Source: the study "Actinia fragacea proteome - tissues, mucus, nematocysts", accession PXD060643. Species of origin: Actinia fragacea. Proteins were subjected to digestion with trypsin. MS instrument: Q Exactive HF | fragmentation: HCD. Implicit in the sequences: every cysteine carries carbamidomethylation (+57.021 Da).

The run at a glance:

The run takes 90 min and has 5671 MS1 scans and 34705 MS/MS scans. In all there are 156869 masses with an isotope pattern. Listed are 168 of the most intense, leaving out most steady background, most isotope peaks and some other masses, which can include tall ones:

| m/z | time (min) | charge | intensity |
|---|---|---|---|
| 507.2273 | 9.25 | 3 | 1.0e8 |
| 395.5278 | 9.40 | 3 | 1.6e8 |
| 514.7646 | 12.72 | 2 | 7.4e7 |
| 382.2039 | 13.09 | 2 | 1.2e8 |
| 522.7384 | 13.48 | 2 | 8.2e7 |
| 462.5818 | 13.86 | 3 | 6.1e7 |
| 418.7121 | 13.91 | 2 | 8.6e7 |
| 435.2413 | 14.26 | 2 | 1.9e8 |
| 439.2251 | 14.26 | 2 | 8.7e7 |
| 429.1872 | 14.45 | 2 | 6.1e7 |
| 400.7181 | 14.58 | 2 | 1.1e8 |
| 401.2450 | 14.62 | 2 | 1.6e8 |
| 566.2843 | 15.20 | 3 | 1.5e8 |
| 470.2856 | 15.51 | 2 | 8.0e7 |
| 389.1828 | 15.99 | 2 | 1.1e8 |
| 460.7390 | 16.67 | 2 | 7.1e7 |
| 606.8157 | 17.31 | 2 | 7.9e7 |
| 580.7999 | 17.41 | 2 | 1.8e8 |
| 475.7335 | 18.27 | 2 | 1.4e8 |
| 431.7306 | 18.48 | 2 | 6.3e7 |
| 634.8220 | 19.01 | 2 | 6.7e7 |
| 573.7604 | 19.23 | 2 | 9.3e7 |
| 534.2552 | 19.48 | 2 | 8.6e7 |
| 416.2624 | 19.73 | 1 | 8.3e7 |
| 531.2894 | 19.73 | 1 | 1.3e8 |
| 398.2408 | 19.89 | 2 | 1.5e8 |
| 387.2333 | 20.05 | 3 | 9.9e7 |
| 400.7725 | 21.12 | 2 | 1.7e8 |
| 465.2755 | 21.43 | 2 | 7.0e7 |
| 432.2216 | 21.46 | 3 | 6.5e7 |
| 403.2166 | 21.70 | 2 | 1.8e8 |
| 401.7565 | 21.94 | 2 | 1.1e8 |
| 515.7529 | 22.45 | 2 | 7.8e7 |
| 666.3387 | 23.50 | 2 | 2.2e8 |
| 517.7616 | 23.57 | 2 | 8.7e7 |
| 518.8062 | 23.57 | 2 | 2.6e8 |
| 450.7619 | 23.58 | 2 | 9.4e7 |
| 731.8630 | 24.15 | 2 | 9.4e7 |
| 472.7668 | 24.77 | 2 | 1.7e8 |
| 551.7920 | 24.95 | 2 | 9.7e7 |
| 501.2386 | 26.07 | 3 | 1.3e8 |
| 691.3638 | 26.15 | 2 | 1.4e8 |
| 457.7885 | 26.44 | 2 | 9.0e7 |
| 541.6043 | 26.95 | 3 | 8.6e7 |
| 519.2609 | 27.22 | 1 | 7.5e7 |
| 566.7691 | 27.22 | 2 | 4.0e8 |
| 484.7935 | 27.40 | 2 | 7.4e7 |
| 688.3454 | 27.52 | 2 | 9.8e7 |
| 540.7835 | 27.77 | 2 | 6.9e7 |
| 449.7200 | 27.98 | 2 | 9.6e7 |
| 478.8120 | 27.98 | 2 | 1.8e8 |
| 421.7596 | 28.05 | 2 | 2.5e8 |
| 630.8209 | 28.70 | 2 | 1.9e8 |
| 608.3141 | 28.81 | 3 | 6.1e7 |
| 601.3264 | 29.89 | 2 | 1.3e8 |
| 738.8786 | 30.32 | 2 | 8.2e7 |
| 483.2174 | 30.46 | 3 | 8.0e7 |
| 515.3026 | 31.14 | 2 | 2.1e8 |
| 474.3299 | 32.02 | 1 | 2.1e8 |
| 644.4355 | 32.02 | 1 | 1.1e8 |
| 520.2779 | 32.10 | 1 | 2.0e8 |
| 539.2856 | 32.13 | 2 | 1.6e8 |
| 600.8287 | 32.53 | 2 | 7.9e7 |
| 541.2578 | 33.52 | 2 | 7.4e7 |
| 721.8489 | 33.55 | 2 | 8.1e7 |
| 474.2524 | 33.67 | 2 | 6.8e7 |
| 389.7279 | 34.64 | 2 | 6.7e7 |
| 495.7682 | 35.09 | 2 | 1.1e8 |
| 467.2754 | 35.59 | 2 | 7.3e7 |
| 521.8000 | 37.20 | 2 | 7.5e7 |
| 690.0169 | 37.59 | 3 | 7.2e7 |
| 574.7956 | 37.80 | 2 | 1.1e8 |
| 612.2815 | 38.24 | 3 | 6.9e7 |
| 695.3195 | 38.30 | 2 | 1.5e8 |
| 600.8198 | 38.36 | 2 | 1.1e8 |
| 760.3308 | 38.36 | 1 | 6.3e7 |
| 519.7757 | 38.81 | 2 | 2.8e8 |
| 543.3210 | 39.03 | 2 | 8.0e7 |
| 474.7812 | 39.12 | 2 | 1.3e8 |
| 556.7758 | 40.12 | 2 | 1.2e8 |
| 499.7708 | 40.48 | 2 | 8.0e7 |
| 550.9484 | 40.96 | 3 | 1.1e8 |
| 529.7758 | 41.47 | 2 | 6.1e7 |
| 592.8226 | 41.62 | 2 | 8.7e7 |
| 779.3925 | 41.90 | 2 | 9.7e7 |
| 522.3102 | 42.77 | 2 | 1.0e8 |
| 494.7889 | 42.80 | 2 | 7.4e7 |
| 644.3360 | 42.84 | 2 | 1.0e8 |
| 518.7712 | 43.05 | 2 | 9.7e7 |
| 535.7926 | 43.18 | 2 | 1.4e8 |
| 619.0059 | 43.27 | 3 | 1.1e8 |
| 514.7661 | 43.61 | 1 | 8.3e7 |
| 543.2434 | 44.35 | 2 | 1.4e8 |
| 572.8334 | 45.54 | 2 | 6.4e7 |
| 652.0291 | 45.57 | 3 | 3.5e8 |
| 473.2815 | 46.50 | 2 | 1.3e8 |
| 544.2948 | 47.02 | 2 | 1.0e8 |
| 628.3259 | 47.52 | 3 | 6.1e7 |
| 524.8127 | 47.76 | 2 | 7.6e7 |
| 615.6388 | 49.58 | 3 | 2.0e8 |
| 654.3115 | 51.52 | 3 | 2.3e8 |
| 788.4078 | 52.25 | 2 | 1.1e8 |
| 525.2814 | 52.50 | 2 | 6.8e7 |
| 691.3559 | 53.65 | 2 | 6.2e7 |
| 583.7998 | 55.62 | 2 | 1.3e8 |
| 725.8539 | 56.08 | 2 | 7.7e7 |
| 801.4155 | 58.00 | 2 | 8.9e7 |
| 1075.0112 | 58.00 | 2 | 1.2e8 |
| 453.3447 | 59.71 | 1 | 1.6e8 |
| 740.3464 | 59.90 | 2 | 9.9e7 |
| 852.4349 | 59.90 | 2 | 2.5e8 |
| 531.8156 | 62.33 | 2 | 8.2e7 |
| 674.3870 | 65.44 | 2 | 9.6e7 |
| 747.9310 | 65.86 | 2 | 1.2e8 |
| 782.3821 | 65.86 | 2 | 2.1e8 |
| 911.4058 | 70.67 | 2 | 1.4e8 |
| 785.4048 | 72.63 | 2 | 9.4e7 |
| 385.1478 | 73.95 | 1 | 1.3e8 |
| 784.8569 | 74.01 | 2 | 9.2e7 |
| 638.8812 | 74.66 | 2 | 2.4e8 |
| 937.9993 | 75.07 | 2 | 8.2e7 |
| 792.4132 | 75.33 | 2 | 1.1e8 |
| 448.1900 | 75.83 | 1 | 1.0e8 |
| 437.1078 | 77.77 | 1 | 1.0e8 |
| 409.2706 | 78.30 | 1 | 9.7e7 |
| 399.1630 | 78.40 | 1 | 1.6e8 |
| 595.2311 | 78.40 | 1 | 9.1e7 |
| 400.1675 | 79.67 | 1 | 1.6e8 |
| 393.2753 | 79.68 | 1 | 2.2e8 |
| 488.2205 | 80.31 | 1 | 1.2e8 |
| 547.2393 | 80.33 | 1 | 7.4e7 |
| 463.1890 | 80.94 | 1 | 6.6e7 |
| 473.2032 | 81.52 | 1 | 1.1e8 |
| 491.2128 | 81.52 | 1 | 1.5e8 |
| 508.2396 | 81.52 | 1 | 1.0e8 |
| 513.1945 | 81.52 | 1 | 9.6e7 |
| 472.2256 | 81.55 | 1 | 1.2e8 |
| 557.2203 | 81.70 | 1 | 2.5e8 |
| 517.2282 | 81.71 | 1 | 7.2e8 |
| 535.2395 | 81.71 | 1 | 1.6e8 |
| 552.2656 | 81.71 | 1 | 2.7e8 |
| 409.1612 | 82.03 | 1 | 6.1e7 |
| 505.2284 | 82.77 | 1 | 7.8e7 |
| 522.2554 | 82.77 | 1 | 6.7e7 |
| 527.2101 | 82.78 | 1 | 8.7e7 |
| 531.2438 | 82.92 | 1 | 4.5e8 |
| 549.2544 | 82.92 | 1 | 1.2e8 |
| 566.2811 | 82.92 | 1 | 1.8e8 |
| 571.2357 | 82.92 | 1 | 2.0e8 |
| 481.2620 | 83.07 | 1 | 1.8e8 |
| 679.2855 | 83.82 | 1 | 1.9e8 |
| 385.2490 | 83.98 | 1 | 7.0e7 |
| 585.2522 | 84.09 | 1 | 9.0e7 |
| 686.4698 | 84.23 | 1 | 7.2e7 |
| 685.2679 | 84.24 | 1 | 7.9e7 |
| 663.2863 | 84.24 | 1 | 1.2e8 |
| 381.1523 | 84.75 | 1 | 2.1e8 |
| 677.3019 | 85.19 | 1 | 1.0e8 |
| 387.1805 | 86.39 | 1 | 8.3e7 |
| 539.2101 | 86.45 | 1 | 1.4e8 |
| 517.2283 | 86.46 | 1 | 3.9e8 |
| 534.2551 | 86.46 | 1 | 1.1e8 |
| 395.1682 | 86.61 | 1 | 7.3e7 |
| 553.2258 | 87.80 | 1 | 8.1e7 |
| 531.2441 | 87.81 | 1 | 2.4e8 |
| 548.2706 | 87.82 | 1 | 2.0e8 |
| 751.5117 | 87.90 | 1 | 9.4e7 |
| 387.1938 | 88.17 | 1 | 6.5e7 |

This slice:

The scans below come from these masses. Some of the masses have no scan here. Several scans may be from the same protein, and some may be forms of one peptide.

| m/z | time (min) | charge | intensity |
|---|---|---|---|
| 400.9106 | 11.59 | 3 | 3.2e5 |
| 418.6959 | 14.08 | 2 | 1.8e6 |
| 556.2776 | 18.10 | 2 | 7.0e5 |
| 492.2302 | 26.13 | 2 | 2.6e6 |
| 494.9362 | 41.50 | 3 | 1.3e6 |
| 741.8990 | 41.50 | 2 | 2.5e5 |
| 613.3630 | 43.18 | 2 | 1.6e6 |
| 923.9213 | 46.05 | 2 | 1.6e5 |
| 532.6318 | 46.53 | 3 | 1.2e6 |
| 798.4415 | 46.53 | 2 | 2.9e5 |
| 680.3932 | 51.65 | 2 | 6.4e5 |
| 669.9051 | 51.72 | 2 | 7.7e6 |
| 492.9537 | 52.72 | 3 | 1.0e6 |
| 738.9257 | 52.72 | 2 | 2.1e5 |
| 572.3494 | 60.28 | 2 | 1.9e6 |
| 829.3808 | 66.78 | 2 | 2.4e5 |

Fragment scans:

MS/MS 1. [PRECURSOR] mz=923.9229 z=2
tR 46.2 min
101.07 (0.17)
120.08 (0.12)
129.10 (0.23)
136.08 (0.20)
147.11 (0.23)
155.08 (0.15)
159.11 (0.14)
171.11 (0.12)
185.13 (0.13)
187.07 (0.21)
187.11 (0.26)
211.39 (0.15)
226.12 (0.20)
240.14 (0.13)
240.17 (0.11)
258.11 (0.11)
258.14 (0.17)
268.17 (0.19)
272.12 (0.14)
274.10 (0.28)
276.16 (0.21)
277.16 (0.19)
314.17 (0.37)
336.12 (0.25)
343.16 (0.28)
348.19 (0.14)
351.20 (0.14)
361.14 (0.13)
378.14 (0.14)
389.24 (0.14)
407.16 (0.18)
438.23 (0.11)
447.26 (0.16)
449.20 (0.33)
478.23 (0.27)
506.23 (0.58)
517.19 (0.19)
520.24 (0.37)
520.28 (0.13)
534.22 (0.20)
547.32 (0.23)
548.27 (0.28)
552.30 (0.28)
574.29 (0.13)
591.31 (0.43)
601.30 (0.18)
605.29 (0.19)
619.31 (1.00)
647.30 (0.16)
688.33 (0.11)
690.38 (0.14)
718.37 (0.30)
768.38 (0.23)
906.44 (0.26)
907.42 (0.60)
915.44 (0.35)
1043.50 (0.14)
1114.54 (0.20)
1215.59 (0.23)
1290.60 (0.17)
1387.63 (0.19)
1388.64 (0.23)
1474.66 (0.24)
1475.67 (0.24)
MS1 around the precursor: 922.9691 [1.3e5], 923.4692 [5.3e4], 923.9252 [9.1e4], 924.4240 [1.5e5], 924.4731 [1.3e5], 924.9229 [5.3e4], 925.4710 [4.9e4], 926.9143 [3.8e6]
Matched peaks: imm Q at 101.07, imm F at 120.08, y1-H2O at 129.10, imm Y at 136.08, y1 at 147.11, a2 at 159.11, b2 at 187.11, b3-H2O at 226.12, y2-H2O at 258.14, SGE internal at 274.10, y2 at 276.16, SGES internal at 361.14, y3 at 389.24, y4 at 552.30, y6 at 768.38, y7 at 915.44, y8 at 1043.50, y9 at 1114.54, y10 at 1215.59, y12 at 1387.63, y12 isotope at 1388.64, y13 at 1474.66, y13 isotope at 1475.67
Possible sequences:
1) VSGESGDTAQFSEYIEK, 0.99
Source protein: Proteasome subunit beta (LOC116289355, A0A6P8HAD0, Actinia tenebrosa)

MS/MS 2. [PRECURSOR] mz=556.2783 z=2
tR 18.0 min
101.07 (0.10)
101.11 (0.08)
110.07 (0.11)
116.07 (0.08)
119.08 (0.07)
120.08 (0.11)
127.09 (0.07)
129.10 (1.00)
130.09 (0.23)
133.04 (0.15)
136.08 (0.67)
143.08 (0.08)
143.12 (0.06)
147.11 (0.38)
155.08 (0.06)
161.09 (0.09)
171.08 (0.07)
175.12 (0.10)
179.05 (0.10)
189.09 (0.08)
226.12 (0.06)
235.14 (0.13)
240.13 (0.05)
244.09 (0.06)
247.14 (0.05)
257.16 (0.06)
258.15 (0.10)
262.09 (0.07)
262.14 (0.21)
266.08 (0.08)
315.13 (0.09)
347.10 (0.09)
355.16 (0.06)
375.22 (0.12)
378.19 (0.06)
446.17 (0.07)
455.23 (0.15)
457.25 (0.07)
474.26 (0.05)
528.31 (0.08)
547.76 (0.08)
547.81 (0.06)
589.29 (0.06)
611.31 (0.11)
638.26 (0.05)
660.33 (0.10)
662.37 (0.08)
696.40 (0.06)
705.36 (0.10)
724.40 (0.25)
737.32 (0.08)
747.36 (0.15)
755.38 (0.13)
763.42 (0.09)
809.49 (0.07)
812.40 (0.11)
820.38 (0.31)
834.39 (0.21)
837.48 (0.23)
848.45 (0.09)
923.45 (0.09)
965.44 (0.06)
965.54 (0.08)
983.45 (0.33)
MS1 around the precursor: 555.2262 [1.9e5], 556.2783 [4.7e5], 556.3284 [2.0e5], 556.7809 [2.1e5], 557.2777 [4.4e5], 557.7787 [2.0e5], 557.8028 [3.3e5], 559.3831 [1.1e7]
Matched peaks: a1 at 101.11, y1-H2O at 129.10, y1-NH3 at 130.09, imm C(cam) at 133.04, imm Y at 136.08, y1 at 147.11, y2 at 262.14, DAC internal at 347.10, y3 at 375.22, DACV internal at 446.17, p-NH3++ at 547.76, b5 at 638.26, y6 at 705.36, b6 at 737.32, y7 at 820.38, b8 at 965.44, y8 at 983.45
Possible sequences:
1) KYDACVLDK, 0.99
Source protein: NADH dehydrogenase [ubiquinone] 1 alpha subcomplex subunit 8 (LOC116296624, A0A6P8HVU3, Actinia tenebrosa)

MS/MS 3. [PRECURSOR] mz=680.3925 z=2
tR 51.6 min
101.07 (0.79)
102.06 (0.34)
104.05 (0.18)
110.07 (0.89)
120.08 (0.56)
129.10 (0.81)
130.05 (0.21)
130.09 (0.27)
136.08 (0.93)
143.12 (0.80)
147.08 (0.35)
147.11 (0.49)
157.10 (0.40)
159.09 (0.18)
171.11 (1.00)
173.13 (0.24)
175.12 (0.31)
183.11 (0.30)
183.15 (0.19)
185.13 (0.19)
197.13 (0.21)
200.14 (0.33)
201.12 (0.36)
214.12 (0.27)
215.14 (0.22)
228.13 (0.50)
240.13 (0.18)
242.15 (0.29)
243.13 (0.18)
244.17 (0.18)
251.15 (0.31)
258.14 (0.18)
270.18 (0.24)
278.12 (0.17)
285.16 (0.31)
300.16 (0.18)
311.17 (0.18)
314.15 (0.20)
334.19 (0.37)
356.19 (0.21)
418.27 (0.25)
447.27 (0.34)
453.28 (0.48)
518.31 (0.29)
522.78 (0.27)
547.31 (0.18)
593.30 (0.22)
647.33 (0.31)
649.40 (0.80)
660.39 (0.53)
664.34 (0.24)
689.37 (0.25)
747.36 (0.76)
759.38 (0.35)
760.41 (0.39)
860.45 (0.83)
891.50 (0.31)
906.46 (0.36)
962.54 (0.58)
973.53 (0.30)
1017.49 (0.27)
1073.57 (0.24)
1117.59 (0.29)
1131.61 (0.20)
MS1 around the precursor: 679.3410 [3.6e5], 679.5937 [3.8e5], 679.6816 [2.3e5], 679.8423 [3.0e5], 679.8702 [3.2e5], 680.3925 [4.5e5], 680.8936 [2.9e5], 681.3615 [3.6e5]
Matched peaks: imm Q at 101.07, imm H at 110.07, a2 at 143.12, b2 at 171.11, y2-H2O at 185.13, b3 at 270.18, GVQ internal at 285.16, QAN internal at 314.15, PVH internal at 334.19, GVQA internal at 356.19, PVHI internal at 447.27, y4 at 453.28, PVHIA internal at 518.31, b10++ at 522.78, y6 at 649.40, y8 at 891.50, y9 at 962.54, y10-NH3 at 1073.57
Possible sequences:
1) IGVQANQPVHIAL, 0.99
Source protein: NADH dehydrogenase [ubiquinone] 1 alpha subcomplex subunit 8 (LOC116296624, A0A6P8HVU3, Actinia tenebrosa)

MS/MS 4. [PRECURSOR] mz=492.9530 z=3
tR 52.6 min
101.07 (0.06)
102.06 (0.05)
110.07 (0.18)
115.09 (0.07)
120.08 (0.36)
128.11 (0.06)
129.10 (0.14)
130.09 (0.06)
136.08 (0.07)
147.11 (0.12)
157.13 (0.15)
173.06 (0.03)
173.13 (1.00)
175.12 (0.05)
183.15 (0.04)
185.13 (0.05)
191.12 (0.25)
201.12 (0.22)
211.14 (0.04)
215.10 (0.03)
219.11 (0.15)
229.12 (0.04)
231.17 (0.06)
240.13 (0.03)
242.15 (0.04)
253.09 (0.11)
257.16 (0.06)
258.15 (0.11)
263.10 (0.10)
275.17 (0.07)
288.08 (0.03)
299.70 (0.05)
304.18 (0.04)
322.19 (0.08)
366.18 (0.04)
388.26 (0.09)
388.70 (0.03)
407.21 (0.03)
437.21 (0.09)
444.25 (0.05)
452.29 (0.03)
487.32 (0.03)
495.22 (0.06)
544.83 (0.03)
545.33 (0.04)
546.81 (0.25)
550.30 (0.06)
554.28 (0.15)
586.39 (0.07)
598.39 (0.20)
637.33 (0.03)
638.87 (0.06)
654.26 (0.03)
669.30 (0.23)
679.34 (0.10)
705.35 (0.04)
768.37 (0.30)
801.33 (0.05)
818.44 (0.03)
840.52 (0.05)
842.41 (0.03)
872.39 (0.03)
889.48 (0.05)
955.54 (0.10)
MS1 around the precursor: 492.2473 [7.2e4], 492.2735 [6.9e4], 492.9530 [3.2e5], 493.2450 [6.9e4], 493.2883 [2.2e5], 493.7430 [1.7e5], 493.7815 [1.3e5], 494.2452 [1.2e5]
Matched peaks: imm Q at 101.07, imm E at 102.06, imm H at 110.07, y1-H2O at 129.10, y1-NH3 at 130.09, y1 at 147.11, IA-CO internal at 157.13, a2 at 173.13, PL-CO internal at 183.15, IA internal at 185.13, b2 at 201.12, PL internal at 211.14, DL internal at 229.12, LQ internal at 242.15, HD internal at 253.09, y2-H2O at 257.16, y2-NH3 at 258.15, y2 at 275.17, y5++ at 299.70, AIH internal at 322.19, IHD internal at 366.18, y3 at 388.26, AIHD internal at 437.21, PLLQ internal at 452.29, HDLE internal at 495.22, y9++ at 546.81, y5 at 598.39, b6 at 637.33, y11++ at 638.87, y7 at 840.52, y8 at 955.54
Possible sequences:
1) SIAIHDLEPLLQK, 0.99
Source protein: Carboxypeptidase B-like (LOC116306475, A0A6P8IYZ4, Actinia tenebrosa)

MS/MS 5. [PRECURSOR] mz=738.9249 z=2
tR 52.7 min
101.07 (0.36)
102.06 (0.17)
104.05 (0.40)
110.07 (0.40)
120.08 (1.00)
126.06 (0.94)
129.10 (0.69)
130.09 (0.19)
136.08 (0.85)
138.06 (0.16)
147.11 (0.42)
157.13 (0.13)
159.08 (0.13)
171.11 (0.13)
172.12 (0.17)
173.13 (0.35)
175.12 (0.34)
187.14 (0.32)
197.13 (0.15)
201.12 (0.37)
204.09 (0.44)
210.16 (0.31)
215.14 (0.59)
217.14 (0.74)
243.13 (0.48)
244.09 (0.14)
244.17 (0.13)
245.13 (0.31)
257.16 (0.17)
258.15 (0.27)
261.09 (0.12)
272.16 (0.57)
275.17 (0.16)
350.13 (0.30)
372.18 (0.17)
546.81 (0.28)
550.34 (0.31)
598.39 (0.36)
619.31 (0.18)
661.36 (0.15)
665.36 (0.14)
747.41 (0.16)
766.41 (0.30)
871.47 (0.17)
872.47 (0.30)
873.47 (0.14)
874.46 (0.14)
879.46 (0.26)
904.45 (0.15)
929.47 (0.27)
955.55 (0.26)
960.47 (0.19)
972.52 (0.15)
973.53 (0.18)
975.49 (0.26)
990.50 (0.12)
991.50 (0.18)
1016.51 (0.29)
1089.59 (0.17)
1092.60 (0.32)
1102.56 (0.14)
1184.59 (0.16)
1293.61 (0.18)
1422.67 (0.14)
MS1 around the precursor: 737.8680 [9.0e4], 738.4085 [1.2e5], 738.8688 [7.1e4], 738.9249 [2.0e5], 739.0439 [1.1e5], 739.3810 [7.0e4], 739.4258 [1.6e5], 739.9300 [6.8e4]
The same neutral mass as scan 4, in a different charge state and at about the same time. Recurring here: that scan's b2, y1, y2, y5, y8 and y9++.
Matched peaks: imm Q at 101.07, imm E at 102.06, imm H at 110.07, y1-H2O at 129.10, y1-NH3 at 130.09, y1 at 147.11, a2 at 173.13, b2 at 201.12, a3 at 244.17, y2-H2O at 257.16, y2-NH3 at 258.15, b3 at 272.16, y2 at 275.17, y9++ at 546.81, y5 at 598.39, b8 at 879.46, y8 at 955.55, b10 at 1089.59, y9 at 1092.60
Possible sequences:
1) SIAIHDLEPLLQK, 0.99
Source protein: Carboxypeptidase B-like (LOC116306475, A0A6P8IYZ4, Actinia tenebrosa)

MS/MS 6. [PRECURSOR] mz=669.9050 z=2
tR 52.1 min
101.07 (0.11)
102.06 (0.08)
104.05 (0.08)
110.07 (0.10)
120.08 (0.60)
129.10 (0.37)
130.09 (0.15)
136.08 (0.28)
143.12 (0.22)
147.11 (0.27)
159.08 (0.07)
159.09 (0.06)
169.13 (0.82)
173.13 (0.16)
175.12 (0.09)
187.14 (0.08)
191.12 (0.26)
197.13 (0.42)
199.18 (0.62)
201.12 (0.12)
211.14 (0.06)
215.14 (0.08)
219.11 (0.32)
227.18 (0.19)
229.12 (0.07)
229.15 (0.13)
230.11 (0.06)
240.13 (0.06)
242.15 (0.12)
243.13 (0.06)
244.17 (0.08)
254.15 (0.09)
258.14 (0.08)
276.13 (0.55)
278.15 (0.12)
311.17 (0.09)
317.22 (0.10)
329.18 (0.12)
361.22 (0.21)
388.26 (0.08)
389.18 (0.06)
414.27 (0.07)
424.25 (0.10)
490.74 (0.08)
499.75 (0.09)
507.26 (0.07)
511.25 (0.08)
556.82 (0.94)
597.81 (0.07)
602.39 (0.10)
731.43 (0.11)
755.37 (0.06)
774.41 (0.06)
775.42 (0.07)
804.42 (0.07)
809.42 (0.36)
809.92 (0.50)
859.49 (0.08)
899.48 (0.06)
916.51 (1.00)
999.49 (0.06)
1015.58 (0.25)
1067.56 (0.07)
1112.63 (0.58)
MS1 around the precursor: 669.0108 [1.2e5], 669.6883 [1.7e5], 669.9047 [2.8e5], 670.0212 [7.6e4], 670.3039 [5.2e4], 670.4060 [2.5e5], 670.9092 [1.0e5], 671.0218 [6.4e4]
Matched peaks: imm Q at 101.07, imm E at 102.06, y1-H2O at 129.10, y1-NH3 at 130.09, y1 at 147.11, a2 at 199.18, b2 at 227.18, LAG internal at 242.15, PVG internal at 254.15, y3 at 317.22, y4 at 388.26, PVGQE internal at 511.25, y11++ at 556.82, y6 at 602.39, y7 at 731.43, y8 at 859.49, y9-NH3 at 899.48, y9 at 916.51, y10 at 1015.58, y11 at 1112.63
Possible sequences:
1) IIPVGQETLAGLK, 0.99
Source protein: Carboxypeptidase B-like (LOC116306475, A0A6P8IYZ4, Actinia tenebrosa)

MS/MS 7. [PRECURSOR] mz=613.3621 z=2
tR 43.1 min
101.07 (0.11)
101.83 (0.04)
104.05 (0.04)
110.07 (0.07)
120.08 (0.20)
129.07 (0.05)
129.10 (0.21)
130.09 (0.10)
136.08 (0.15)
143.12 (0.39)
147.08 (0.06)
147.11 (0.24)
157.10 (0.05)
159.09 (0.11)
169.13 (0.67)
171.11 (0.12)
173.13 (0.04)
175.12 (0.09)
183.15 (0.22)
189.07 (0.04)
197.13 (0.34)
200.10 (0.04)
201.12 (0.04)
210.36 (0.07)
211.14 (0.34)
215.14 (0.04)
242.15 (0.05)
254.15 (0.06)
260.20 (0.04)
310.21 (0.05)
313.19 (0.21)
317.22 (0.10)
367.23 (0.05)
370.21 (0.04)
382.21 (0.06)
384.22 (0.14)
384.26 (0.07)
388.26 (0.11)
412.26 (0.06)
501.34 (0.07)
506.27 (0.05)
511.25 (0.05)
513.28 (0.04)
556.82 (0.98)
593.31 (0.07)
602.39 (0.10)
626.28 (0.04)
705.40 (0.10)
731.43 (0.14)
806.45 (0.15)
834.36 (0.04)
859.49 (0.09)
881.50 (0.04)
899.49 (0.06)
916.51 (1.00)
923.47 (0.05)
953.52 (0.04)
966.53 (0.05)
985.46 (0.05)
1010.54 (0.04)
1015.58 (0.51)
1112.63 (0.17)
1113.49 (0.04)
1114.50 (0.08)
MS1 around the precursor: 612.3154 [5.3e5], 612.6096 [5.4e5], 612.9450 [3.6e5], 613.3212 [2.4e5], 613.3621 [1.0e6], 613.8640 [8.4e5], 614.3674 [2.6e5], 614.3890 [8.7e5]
Compared with scan 6, this peptide measures about 113.09 Da lighter. Recurring here: scan 6's y4, y6, y7, y8, y9, y10, y11 and y11++.
Matched peaks: imm Q at 101.07, AG internal at 129.07, y1-H2O at 129.10, y1-NH3 at 130.09, GL-CO internal at 143.12, y1 at 147.11, VG internal at 157.10, PV-CO internal at 169.13, GL internal at 171.11, a2 at 183.15, PV internal at 197.13, b2 at 211.14, TL internal at 215.14, LAG internal at 242.15, PVG internal at 254.15, y2 at 260.20, b3 at 310.21, y3 at 317.22, b4 at 367.23, PVGQ internal at 382.21, y4 at 388.26, y5 at 501.34, PVGQE internal at 511.25, y11++ at 556.82, y6 at 602.39, y7 at 731.43, y8 at 859.49, y9-NH3 at 899.49, y9 at 916.51, b10 at 966.53, y10 at 1015.58, y11 at 1112.63
Possible sequences:
1) IPVGQETLAGLK, 0.99
Source protein: Carboxypeptidase B-like (LOC116306475, A0A6P8IYZ4, Actinia tenebrosa)

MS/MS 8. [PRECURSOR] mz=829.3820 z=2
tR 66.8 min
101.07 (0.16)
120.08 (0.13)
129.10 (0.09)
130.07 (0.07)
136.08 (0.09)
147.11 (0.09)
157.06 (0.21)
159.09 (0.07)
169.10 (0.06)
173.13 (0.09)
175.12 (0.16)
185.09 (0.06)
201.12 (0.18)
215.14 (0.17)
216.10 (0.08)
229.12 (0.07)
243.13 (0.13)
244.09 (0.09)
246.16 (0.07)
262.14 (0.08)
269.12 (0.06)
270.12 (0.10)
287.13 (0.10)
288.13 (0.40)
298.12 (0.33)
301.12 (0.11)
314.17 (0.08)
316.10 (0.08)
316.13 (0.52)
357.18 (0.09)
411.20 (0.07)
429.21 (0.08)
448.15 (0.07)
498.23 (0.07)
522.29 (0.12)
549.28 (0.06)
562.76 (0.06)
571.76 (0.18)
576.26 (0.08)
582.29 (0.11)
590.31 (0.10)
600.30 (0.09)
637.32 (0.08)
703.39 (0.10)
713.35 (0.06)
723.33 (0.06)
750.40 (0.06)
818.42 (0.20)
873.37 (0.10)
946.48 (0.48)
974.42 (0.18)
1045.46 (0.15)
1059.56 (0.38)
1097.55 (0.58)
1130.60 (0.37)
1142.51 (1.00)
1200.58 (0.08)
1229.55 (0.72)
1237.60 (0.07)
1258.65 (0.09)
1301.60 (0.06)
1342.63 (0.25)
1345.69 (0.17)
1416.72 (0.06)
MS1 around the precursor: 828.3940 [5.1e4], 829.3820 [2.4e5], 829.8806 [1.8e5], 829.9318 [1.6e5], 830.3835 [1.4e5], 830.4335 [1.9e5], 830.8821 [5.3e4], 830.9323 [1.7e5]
Matched peaks: imm Y at 136.08, imm W at 159.09, PA internal at 169.10, IS-CO internal at 173.13, y1 at 175.12, SP internal at 185.09, IS internal at 201.12, a2 at 288.13, b2-H2O at 298.12, b2 at 316.13, SPAT internal at 357.18, b3-H2O at 411.20, b3 at 429.21, b4-H2O at 498.23, y9-H2O++ at 562.76, y9++ at 571.76, y5 at 713.35, y6 at 873.37, y7 at 974.42, y8 at 1045.46, y9 at 1142.51, y10 at 1229.55, y11 at 1342.63
Possible sequences:
1) EWISPATCMYMIR, 0.99
Source protein: Carboxypeptidase B-like (LOC116306475, A0A6P8IYZ4, Actinia tenebrosa)

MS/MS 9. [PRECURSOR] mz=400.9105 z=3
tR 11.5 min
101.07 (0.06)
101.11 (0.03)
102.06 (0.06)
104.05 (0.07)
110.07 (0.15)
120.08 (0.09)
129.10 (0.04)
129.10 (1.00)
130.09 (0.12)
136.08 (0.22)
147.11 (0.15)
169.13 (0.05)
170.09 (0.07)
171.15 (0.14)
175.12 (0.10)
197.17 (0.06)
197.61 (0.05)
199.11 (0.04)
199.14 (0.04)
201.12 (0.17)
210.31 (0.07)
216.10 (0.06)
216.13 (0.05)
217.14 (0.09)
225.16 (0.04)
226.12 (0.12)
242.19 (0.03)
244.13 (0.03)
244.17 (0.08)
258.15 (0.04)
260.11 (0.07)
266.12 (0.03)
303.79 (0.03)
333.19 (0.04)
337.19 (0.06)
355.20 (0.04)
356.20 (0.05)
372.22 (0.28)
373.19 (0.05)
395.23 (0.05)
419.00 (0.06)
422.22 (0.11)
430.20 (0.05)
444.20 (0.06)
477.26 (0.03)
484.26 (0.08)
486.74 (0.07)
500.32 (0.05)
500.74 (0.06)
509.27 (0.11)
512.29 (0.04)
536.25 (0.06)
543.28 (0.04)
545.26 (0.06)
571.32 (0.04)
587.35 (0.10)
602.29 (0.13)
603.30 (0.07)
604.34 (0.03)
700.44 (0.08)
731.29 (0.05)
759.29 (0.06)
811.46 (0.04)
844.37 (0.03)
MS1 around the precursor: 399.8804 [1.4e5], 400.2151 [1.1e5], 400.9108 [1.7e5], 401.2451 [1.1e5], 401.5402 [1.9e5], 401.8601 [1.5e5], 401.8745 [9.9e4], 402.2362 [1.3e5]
Matched peaks: imm Q at 101.07, a1 at 101.11, imm M at 104.05, y1-H2O at 129.10, y1-NH3 at 130.09, y1 at 147.11, b2-NH3 at 225.16, b2 at 242.19, y2-NH3 at 258.15, y3-NH3 at 355.20, b3-NH3 at 356.20, y3 at 372.22, LMQ internal at 373.19, p-NH3+++ at 395.23, b4-NH3 at 484.26, y4 at 500.32, y5 at 587.35, y6 at 700.44, y7-NH3 at 811.46
Possible sequences:
1) KLMQISKPQK, 0.99
Source protein: Large ribosomal subunit protein eL34 (LOC116286482, A0A6P8GX75, Actinia tenebrosa)

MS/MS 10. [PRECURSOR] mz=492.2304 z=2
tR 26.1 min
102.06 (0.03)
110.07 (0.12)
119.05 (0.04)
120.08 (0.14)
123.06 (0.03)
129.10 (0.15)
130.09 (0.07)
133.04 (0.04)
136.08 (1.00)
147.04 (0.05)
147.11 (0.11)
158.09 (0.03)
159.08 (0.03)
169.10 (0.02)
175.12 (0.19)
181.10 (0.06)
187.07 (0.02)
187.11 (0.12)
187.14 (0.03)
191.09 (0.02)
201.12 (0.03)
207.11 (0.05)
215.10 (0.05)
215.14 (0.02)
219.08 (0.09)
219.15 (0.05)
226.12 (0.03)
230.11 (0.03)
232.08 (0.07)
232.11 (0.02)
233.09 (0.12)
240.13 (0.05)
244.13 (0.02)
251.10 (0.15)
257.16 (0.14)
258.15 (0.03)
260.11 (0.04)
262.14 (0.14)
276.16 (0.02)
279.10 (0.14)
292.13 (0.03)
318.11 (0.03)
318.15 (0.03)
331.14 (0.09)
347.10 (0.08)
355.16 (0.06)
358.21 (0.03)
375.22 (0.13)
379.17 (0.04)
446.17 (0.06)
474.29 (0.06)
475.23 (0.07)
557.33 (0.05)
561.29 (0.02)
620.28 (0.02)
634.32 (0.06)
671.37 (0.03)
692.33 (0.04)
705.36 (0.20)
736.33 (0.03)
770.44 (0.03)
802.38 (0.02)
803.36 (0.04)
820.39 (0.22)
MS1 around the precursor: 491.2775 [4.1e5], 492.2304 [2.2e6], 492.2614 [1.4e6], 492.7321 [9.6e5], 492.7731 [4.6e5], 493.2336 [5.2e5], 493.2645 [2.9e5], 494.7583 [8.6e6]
Against scan 2, this peptide measures about 128.10 Da lighter. Shared peaks include scan 2's y1, y2, y3, y6 and y7.
Matched peaks: y1-H2O at 129.10, y1-NH3 at 130.09, imm C(cam) at 133.04, imm Y at 136.08, y1 at 147.11, DA-CO internal at 159.08, DA internal at 187.07, AC internal at 232.08, CV-CO internal at 232.11, y2-H2O at 244.13, a2 at 251.10, CV internal at 260.11, y2 at 262.14, b2 at 279.10, ACV internal at 331.14, DAC internal at 347.10, y3 at 375.22, DACV internal at 446.17, y4 at 474.29, y5 at 634.32, y6 at 705.36, y7-H2O at 802.38, y7-NH3 at 803.36, y7 at 820.39
Possible sequences:
1) YDACVLDK, 0.99
Source protein: NADH dehydrogenase [ubiquinone] 1 alpha subcomplex subunit 8 (LOC116296624, A0A6P8HVU3, Actinia tenebrosa)

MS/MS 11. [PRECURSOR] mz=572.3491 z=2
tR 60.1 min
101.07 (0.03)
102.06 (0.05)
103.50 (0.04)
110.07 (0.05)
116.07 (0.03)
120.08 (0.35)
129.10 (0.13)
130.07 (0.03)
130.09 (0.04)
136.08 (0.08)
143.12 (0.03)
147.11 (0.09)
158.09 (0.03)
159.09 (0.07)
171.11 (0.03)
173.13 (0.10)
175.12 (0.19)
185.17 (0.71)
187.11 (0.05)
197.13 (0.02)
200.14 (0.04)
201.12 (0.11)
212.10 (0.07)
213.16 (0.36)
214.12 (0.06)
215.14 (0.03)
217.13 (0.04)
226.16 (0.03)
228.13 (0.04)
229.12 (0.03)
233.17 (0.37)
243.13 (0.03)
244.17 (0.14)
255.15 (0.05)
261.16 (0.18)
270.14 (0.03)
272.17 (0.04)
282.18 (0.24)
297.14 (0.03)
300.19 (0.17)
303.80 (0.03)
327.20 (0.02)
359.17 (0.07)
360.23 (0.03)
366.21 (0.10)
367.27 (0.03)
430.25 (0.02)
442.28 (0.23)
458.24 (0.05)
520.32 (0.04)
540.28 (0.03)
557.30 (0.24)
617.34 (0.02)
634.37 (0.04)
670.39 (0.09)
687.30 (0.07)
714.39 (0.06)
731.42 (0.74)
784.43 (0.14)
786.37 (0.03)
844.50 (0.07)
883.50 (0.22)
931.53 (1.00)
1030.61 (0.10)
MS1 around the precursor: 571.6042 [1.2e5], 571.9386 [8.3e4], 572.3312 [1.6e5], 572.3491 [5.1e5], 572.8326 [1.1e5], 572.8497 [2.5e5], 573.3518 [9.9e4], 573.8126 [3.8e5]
Matched peaks: imm F at 120.08, y1-NH3 at 158.09, SL-CO internal at 173.13, y1 at 175.12, a2 at 185.17, VS internal at 187.11, SL internal at 201.12, PN internal at 212.10, b2 at 213.16, b3-H2O at 282.18, b3 at 300.19, PNF internal at 359.17, y6++ at 366.21, PNFV internal at 458.24, y4 at 520.32, PNFVV internal at 557.30, y5-NH3 at 617.34, y5 at 634.37, y6-NH3 at 714.39, y6 at 731.42, y7 at 844.50, y8 at 931.53, y9 at 1030.61
Possible sequences:
1) IVSLPNFVVR, 0.99
Source protein: Proteasome subunit beta (LOC116289355, A0A6P8HAD0, Actinia tenebrosa)

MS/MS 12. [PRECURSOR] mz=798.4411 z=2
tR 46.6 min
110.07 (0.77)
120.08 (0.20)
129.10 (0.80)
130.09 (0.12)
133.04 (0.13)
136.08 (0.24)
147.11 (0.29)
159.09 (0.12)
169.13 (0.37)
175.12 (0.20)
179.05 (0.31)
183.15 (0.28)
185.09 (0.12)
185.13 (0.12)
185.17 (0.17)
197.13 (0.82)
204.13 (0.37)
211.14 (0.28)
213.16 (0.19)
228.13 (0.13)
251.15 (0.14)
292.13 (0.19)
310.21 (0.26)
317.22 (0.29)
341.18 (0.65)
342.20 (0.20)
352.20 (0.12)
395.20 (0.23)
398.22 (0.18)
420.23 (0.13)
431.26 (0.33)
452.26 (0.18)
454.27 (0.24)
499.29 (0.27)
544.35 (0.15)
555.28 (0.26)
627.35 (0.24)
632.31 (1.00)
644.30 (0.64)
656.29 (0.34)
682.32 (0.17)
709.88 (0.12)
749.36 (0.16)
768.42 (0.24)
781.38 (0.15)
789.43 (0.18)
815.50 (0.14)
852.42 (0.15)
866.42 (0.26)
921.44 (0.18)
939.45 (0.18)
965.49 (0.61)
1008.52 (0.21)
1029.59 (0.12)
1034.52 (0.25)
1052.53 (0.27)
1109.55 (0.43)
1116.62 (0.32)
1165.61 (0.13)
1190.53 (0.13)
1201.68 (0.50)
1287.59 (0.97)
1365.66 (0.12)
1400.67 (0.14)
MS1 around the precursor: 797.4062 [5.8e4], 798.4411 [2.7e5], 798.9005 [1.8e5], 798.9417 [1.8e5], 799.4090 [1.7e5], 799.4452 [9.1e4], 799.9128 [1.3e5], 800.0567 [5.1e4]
Matched peaks: imm H at 110.07, y1-H2O at 129.10, y1-NH3 at 130.09, y1 at 147.11, b2 at 185.13, y2 at 204.13, y3 at 317.22, y4 at 431.26, y5 at 544.35, y12++ at 627.35, b7 at 682.32, b8 at 781.38, p-H2O++ at 789.43, y8 at 815.50, b9 at 852.42, b10-H2O at 921.44, b10 at 939.45, y10 at 1029.59, b11-H2O at 1034.52, b11 at 1052.53, y11 at 1116.62, b12 at 1165.61
Possible sequences:
1) LASAHSDVASIINLGK, 0.99
Source protein: Carboxypeptidase B-like (LOC116306475, A0A6P8IYZ4, Actinia tenebrosa)

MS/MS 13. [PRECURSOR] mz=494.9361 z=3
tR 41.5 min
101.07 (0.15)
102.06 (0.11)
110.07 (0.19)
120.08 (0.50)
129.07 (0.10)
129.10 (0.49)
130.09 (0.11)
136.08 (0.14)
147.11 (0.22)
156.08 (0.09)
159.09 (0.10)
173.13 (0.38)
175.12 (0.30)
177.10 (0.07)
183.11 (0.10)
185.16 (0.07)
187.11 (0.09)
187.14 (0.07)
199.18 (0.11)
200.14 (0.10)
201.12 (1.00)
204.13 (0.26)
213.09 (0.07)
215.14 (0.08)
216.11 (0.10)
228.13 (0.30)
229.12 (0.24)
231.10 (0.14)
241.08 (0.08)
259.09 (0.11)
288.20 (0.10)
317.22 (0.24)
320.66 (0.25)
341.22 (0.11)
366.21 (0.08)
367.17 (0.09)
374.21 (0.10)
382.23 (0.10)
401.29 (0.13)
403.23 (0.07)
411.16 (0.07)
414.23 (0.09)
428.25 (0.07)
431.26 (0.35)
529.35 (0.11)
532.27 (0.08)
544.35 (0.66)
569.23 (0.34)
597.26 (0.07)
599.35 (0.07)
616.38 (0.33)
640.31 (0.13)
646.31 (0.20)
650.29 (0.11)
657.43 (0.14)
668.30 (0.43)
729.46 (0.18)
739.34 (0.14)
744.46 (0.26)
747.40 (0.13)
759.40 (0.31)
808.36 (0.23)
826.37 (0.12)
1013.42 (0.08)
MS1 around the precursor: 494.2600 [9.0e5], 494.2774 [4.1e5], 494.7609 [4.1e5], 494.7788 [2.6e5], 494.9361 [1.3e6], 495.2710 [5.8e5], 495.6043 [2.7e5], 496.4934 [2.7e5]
Compared with scan 12, this peptide measures about 113.08 Da lighter. Recurring here: scan 12's y1, y2, y3, y4 and y5. Shifted by that mass: that scan's b7 to 569.23 (b6 here), b8 to 668.30 (b7 here), b9 to 739.34 (b8 here), b10 to 826.37 (b9 here).
Matched peaks: imm H at 110.07, y1-H2O at 129.10, y1-NH3 at 130.09, y1 at 147.11, y2-NH3 at 187.11, y2 at 204.13, y3 at 317.22, IIN internal at 341.22, b4 at 367.17, AHSD internal at 411.16, y4-NH3 at 414.23, SIIN internal at 428.25, y4 at 431.26, y5 at 544.35, b6 at 569.23, b7-H2O at 650.29, y6 at 657.43, b7 at 668.30, b8 at 739.34, y7 at 744.46, b9-H2O at 808.36, b9 at 826.37
Possible sequences:
1) ASAHSDVASIINLGK, 0.99
Source protein: Carboxypeptidase B-like (LOC116306475, A0A6P8IYZ4, Actinia tenebrosa)

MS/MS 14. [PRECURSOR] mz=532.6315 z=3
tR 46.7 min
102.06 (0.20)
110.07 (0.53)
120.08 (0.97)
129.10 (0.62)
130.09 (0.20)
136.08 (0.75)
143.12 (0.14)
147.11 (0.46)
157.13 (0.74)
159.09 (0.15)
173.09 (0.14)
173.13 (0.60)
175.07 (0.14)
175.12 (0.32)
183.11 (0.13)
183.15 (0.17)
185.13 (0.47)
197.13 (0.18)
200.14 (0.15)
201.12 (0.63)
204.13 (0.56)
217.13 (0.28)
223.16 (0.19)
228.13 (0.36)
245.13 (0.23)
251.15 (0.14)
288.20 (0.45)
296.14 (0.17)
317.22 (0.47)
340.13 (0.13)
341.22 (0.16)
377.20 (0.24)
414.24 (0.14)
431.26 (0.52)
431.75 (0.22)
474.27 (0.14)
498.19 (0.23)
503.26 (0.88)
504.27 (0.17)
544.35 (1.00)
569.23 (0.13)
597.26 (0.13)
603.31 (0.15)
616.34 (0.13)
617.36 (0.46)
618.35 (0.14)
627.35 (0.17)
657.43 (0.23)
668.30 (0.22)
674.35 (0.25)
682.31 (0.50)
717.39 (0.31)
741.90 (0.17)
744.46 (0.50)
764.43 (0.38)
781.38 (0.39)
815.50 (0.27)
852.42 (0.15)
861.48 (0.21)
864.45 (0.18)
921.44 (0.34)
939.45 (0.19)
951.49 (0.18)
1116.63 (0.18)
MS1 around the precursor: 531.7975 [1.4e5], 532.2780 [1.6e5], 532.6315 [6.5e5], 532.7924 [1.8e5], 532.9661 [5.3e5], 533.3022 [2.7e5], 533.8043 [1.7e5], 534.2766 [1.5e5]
Same neutral mass as scan 12, in a different charge state and at about the same time. The peaks in common include that scan's y1, y2, y3, y4, y5, y8, y11 and y12++.
Matched peaks: imm H at 110.07, y1-H2O at 129.10, y1-NH3 at 130.09, y1 at 147.11, a2 at 157.13, SI-CO internal at 173.13, SI-H2O internal at 183.11, b2 at 185.13, IN-CO internal at 200.14, SI internal at 201.12, y2 at 204.13, IN internal at 228.13, SAH internal at 296.14, y3 at 317.22, HSD internal at 340.13, IIN internal at 341.22, y4-NH3 at 414.24, y4 at 431.26, y5 at 544.35, y12++ at 627.35, y6 at 657.43, b7 at 682.31, y15++ at 741.90, y7 at 744.46, b8 at 781.38, y8 at 815.50, b9 at 852.42, b10-H2O at 921.44, b10 at 939.45, y11 at 1116.63
Possible sequences:
1) LASAHSDVASIINLGK, 0.99
Source protein: Carboxypeptidase B-like (LOC116306475, A0A6P8IYZ4, Actinia tenebrosa)

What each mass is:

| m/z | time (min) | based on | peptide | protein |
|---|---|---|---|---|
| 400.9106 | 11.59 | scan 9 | KLMQISKPQK | Large ribosomal subunit protein eL34 (A0A6P8GX75) |
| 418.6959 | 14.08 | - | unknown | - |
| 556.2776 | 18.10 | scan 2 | KYDACVLDK | NADH dehydrogenase [ubiquinone] 1 alpha subcomplex subunit 8 (A0A6P8HVU3) |
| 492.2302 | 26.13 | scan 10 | YDACVLDK | NADH dehydrogenase [ubiquinone] 1 alpha subcomplex subunit 8 (A0A6P8HVU3) |
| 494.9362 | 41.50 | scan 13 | ASAHSDVASIINLGK | Carboxypeptidase B-like (A0A6P8IYZ4) |
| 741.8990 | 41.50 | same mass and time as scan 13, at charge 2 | ASAHSDVASIINLGK | Carboxypeptidase B-like (A0A6P8IYZ4) |
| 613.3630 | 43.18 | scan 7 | IPVGQETLAGLK | Carboxypeptidase B-like (A0A6P8IYZ4) |
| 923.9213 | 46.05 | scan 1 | VSGESGDTAQFSEYIEK | Proteasome subunit beta (A0A6P8HAD0) |
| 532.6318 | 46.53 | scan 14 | LASAHSDVASIINLGK | Carboxypeptidase B-like (A0A6P8IYZ4) |
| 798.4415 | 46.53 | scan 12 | LASAHSDVASIINLGK | Carboxypeptidase B-like (A0A6P8IYZ4) |
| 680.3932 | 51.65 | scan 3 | IGVQANQPVHIAL | NADH dehydrogenase [ubiquinone] 1 alpha subcomplex subunit 8 (A0A6P8HVU3) |
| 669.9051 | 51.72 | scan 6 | IIPVGQETLAGLK | Carboxypeptidase B-like (A0A6P8IYZ4) |
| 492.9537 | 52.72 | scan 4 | SIAIHDLEPLLQK | Carboxypeptidase B-like (A0A6P8IYZ4) |
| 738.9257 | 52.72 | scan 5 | SIAIHDLEPLLQK | Carboxypeptidase B-like (A0A6P8IYZ4) |
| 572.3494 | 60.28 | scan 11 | IVSLPNFVVR | Proteasome subunit beta (A0A6P8HAD0) |
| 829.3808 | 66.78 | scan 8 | EWISPATCMYMIR | Carboxypeptidase B-like (A0A6P8IYZ4) |

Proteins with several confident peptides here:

- Scans 1 and 11: 2 peptides of Proteasome subunit beta (LOC116289355, A0A6P8HAD0, Actinia tenebrosa). These scans cover residues 46-62 and 171-180 of its 196 residues.
- Scans 2, 3 and 10: 3 peptides of NADH dehydrogenase [ubiquinone] 1 alpha subcomplex subunit 8 (LOC116296624, A0A6P8HVU3, Actinia tenebrosa). These scans cover residues 105-126 of its 128 residues.
- Scans 4, 5, 6, 7, 8, 12, 13 and 14: 6 peptides of Carboxypeptidase B-like (LOC116306475, A0A6P8IYZ4, Actinia tenebrosa). These scans cover residues 90-102, 129-144, 176-188 and 391-403 of its 410 residues.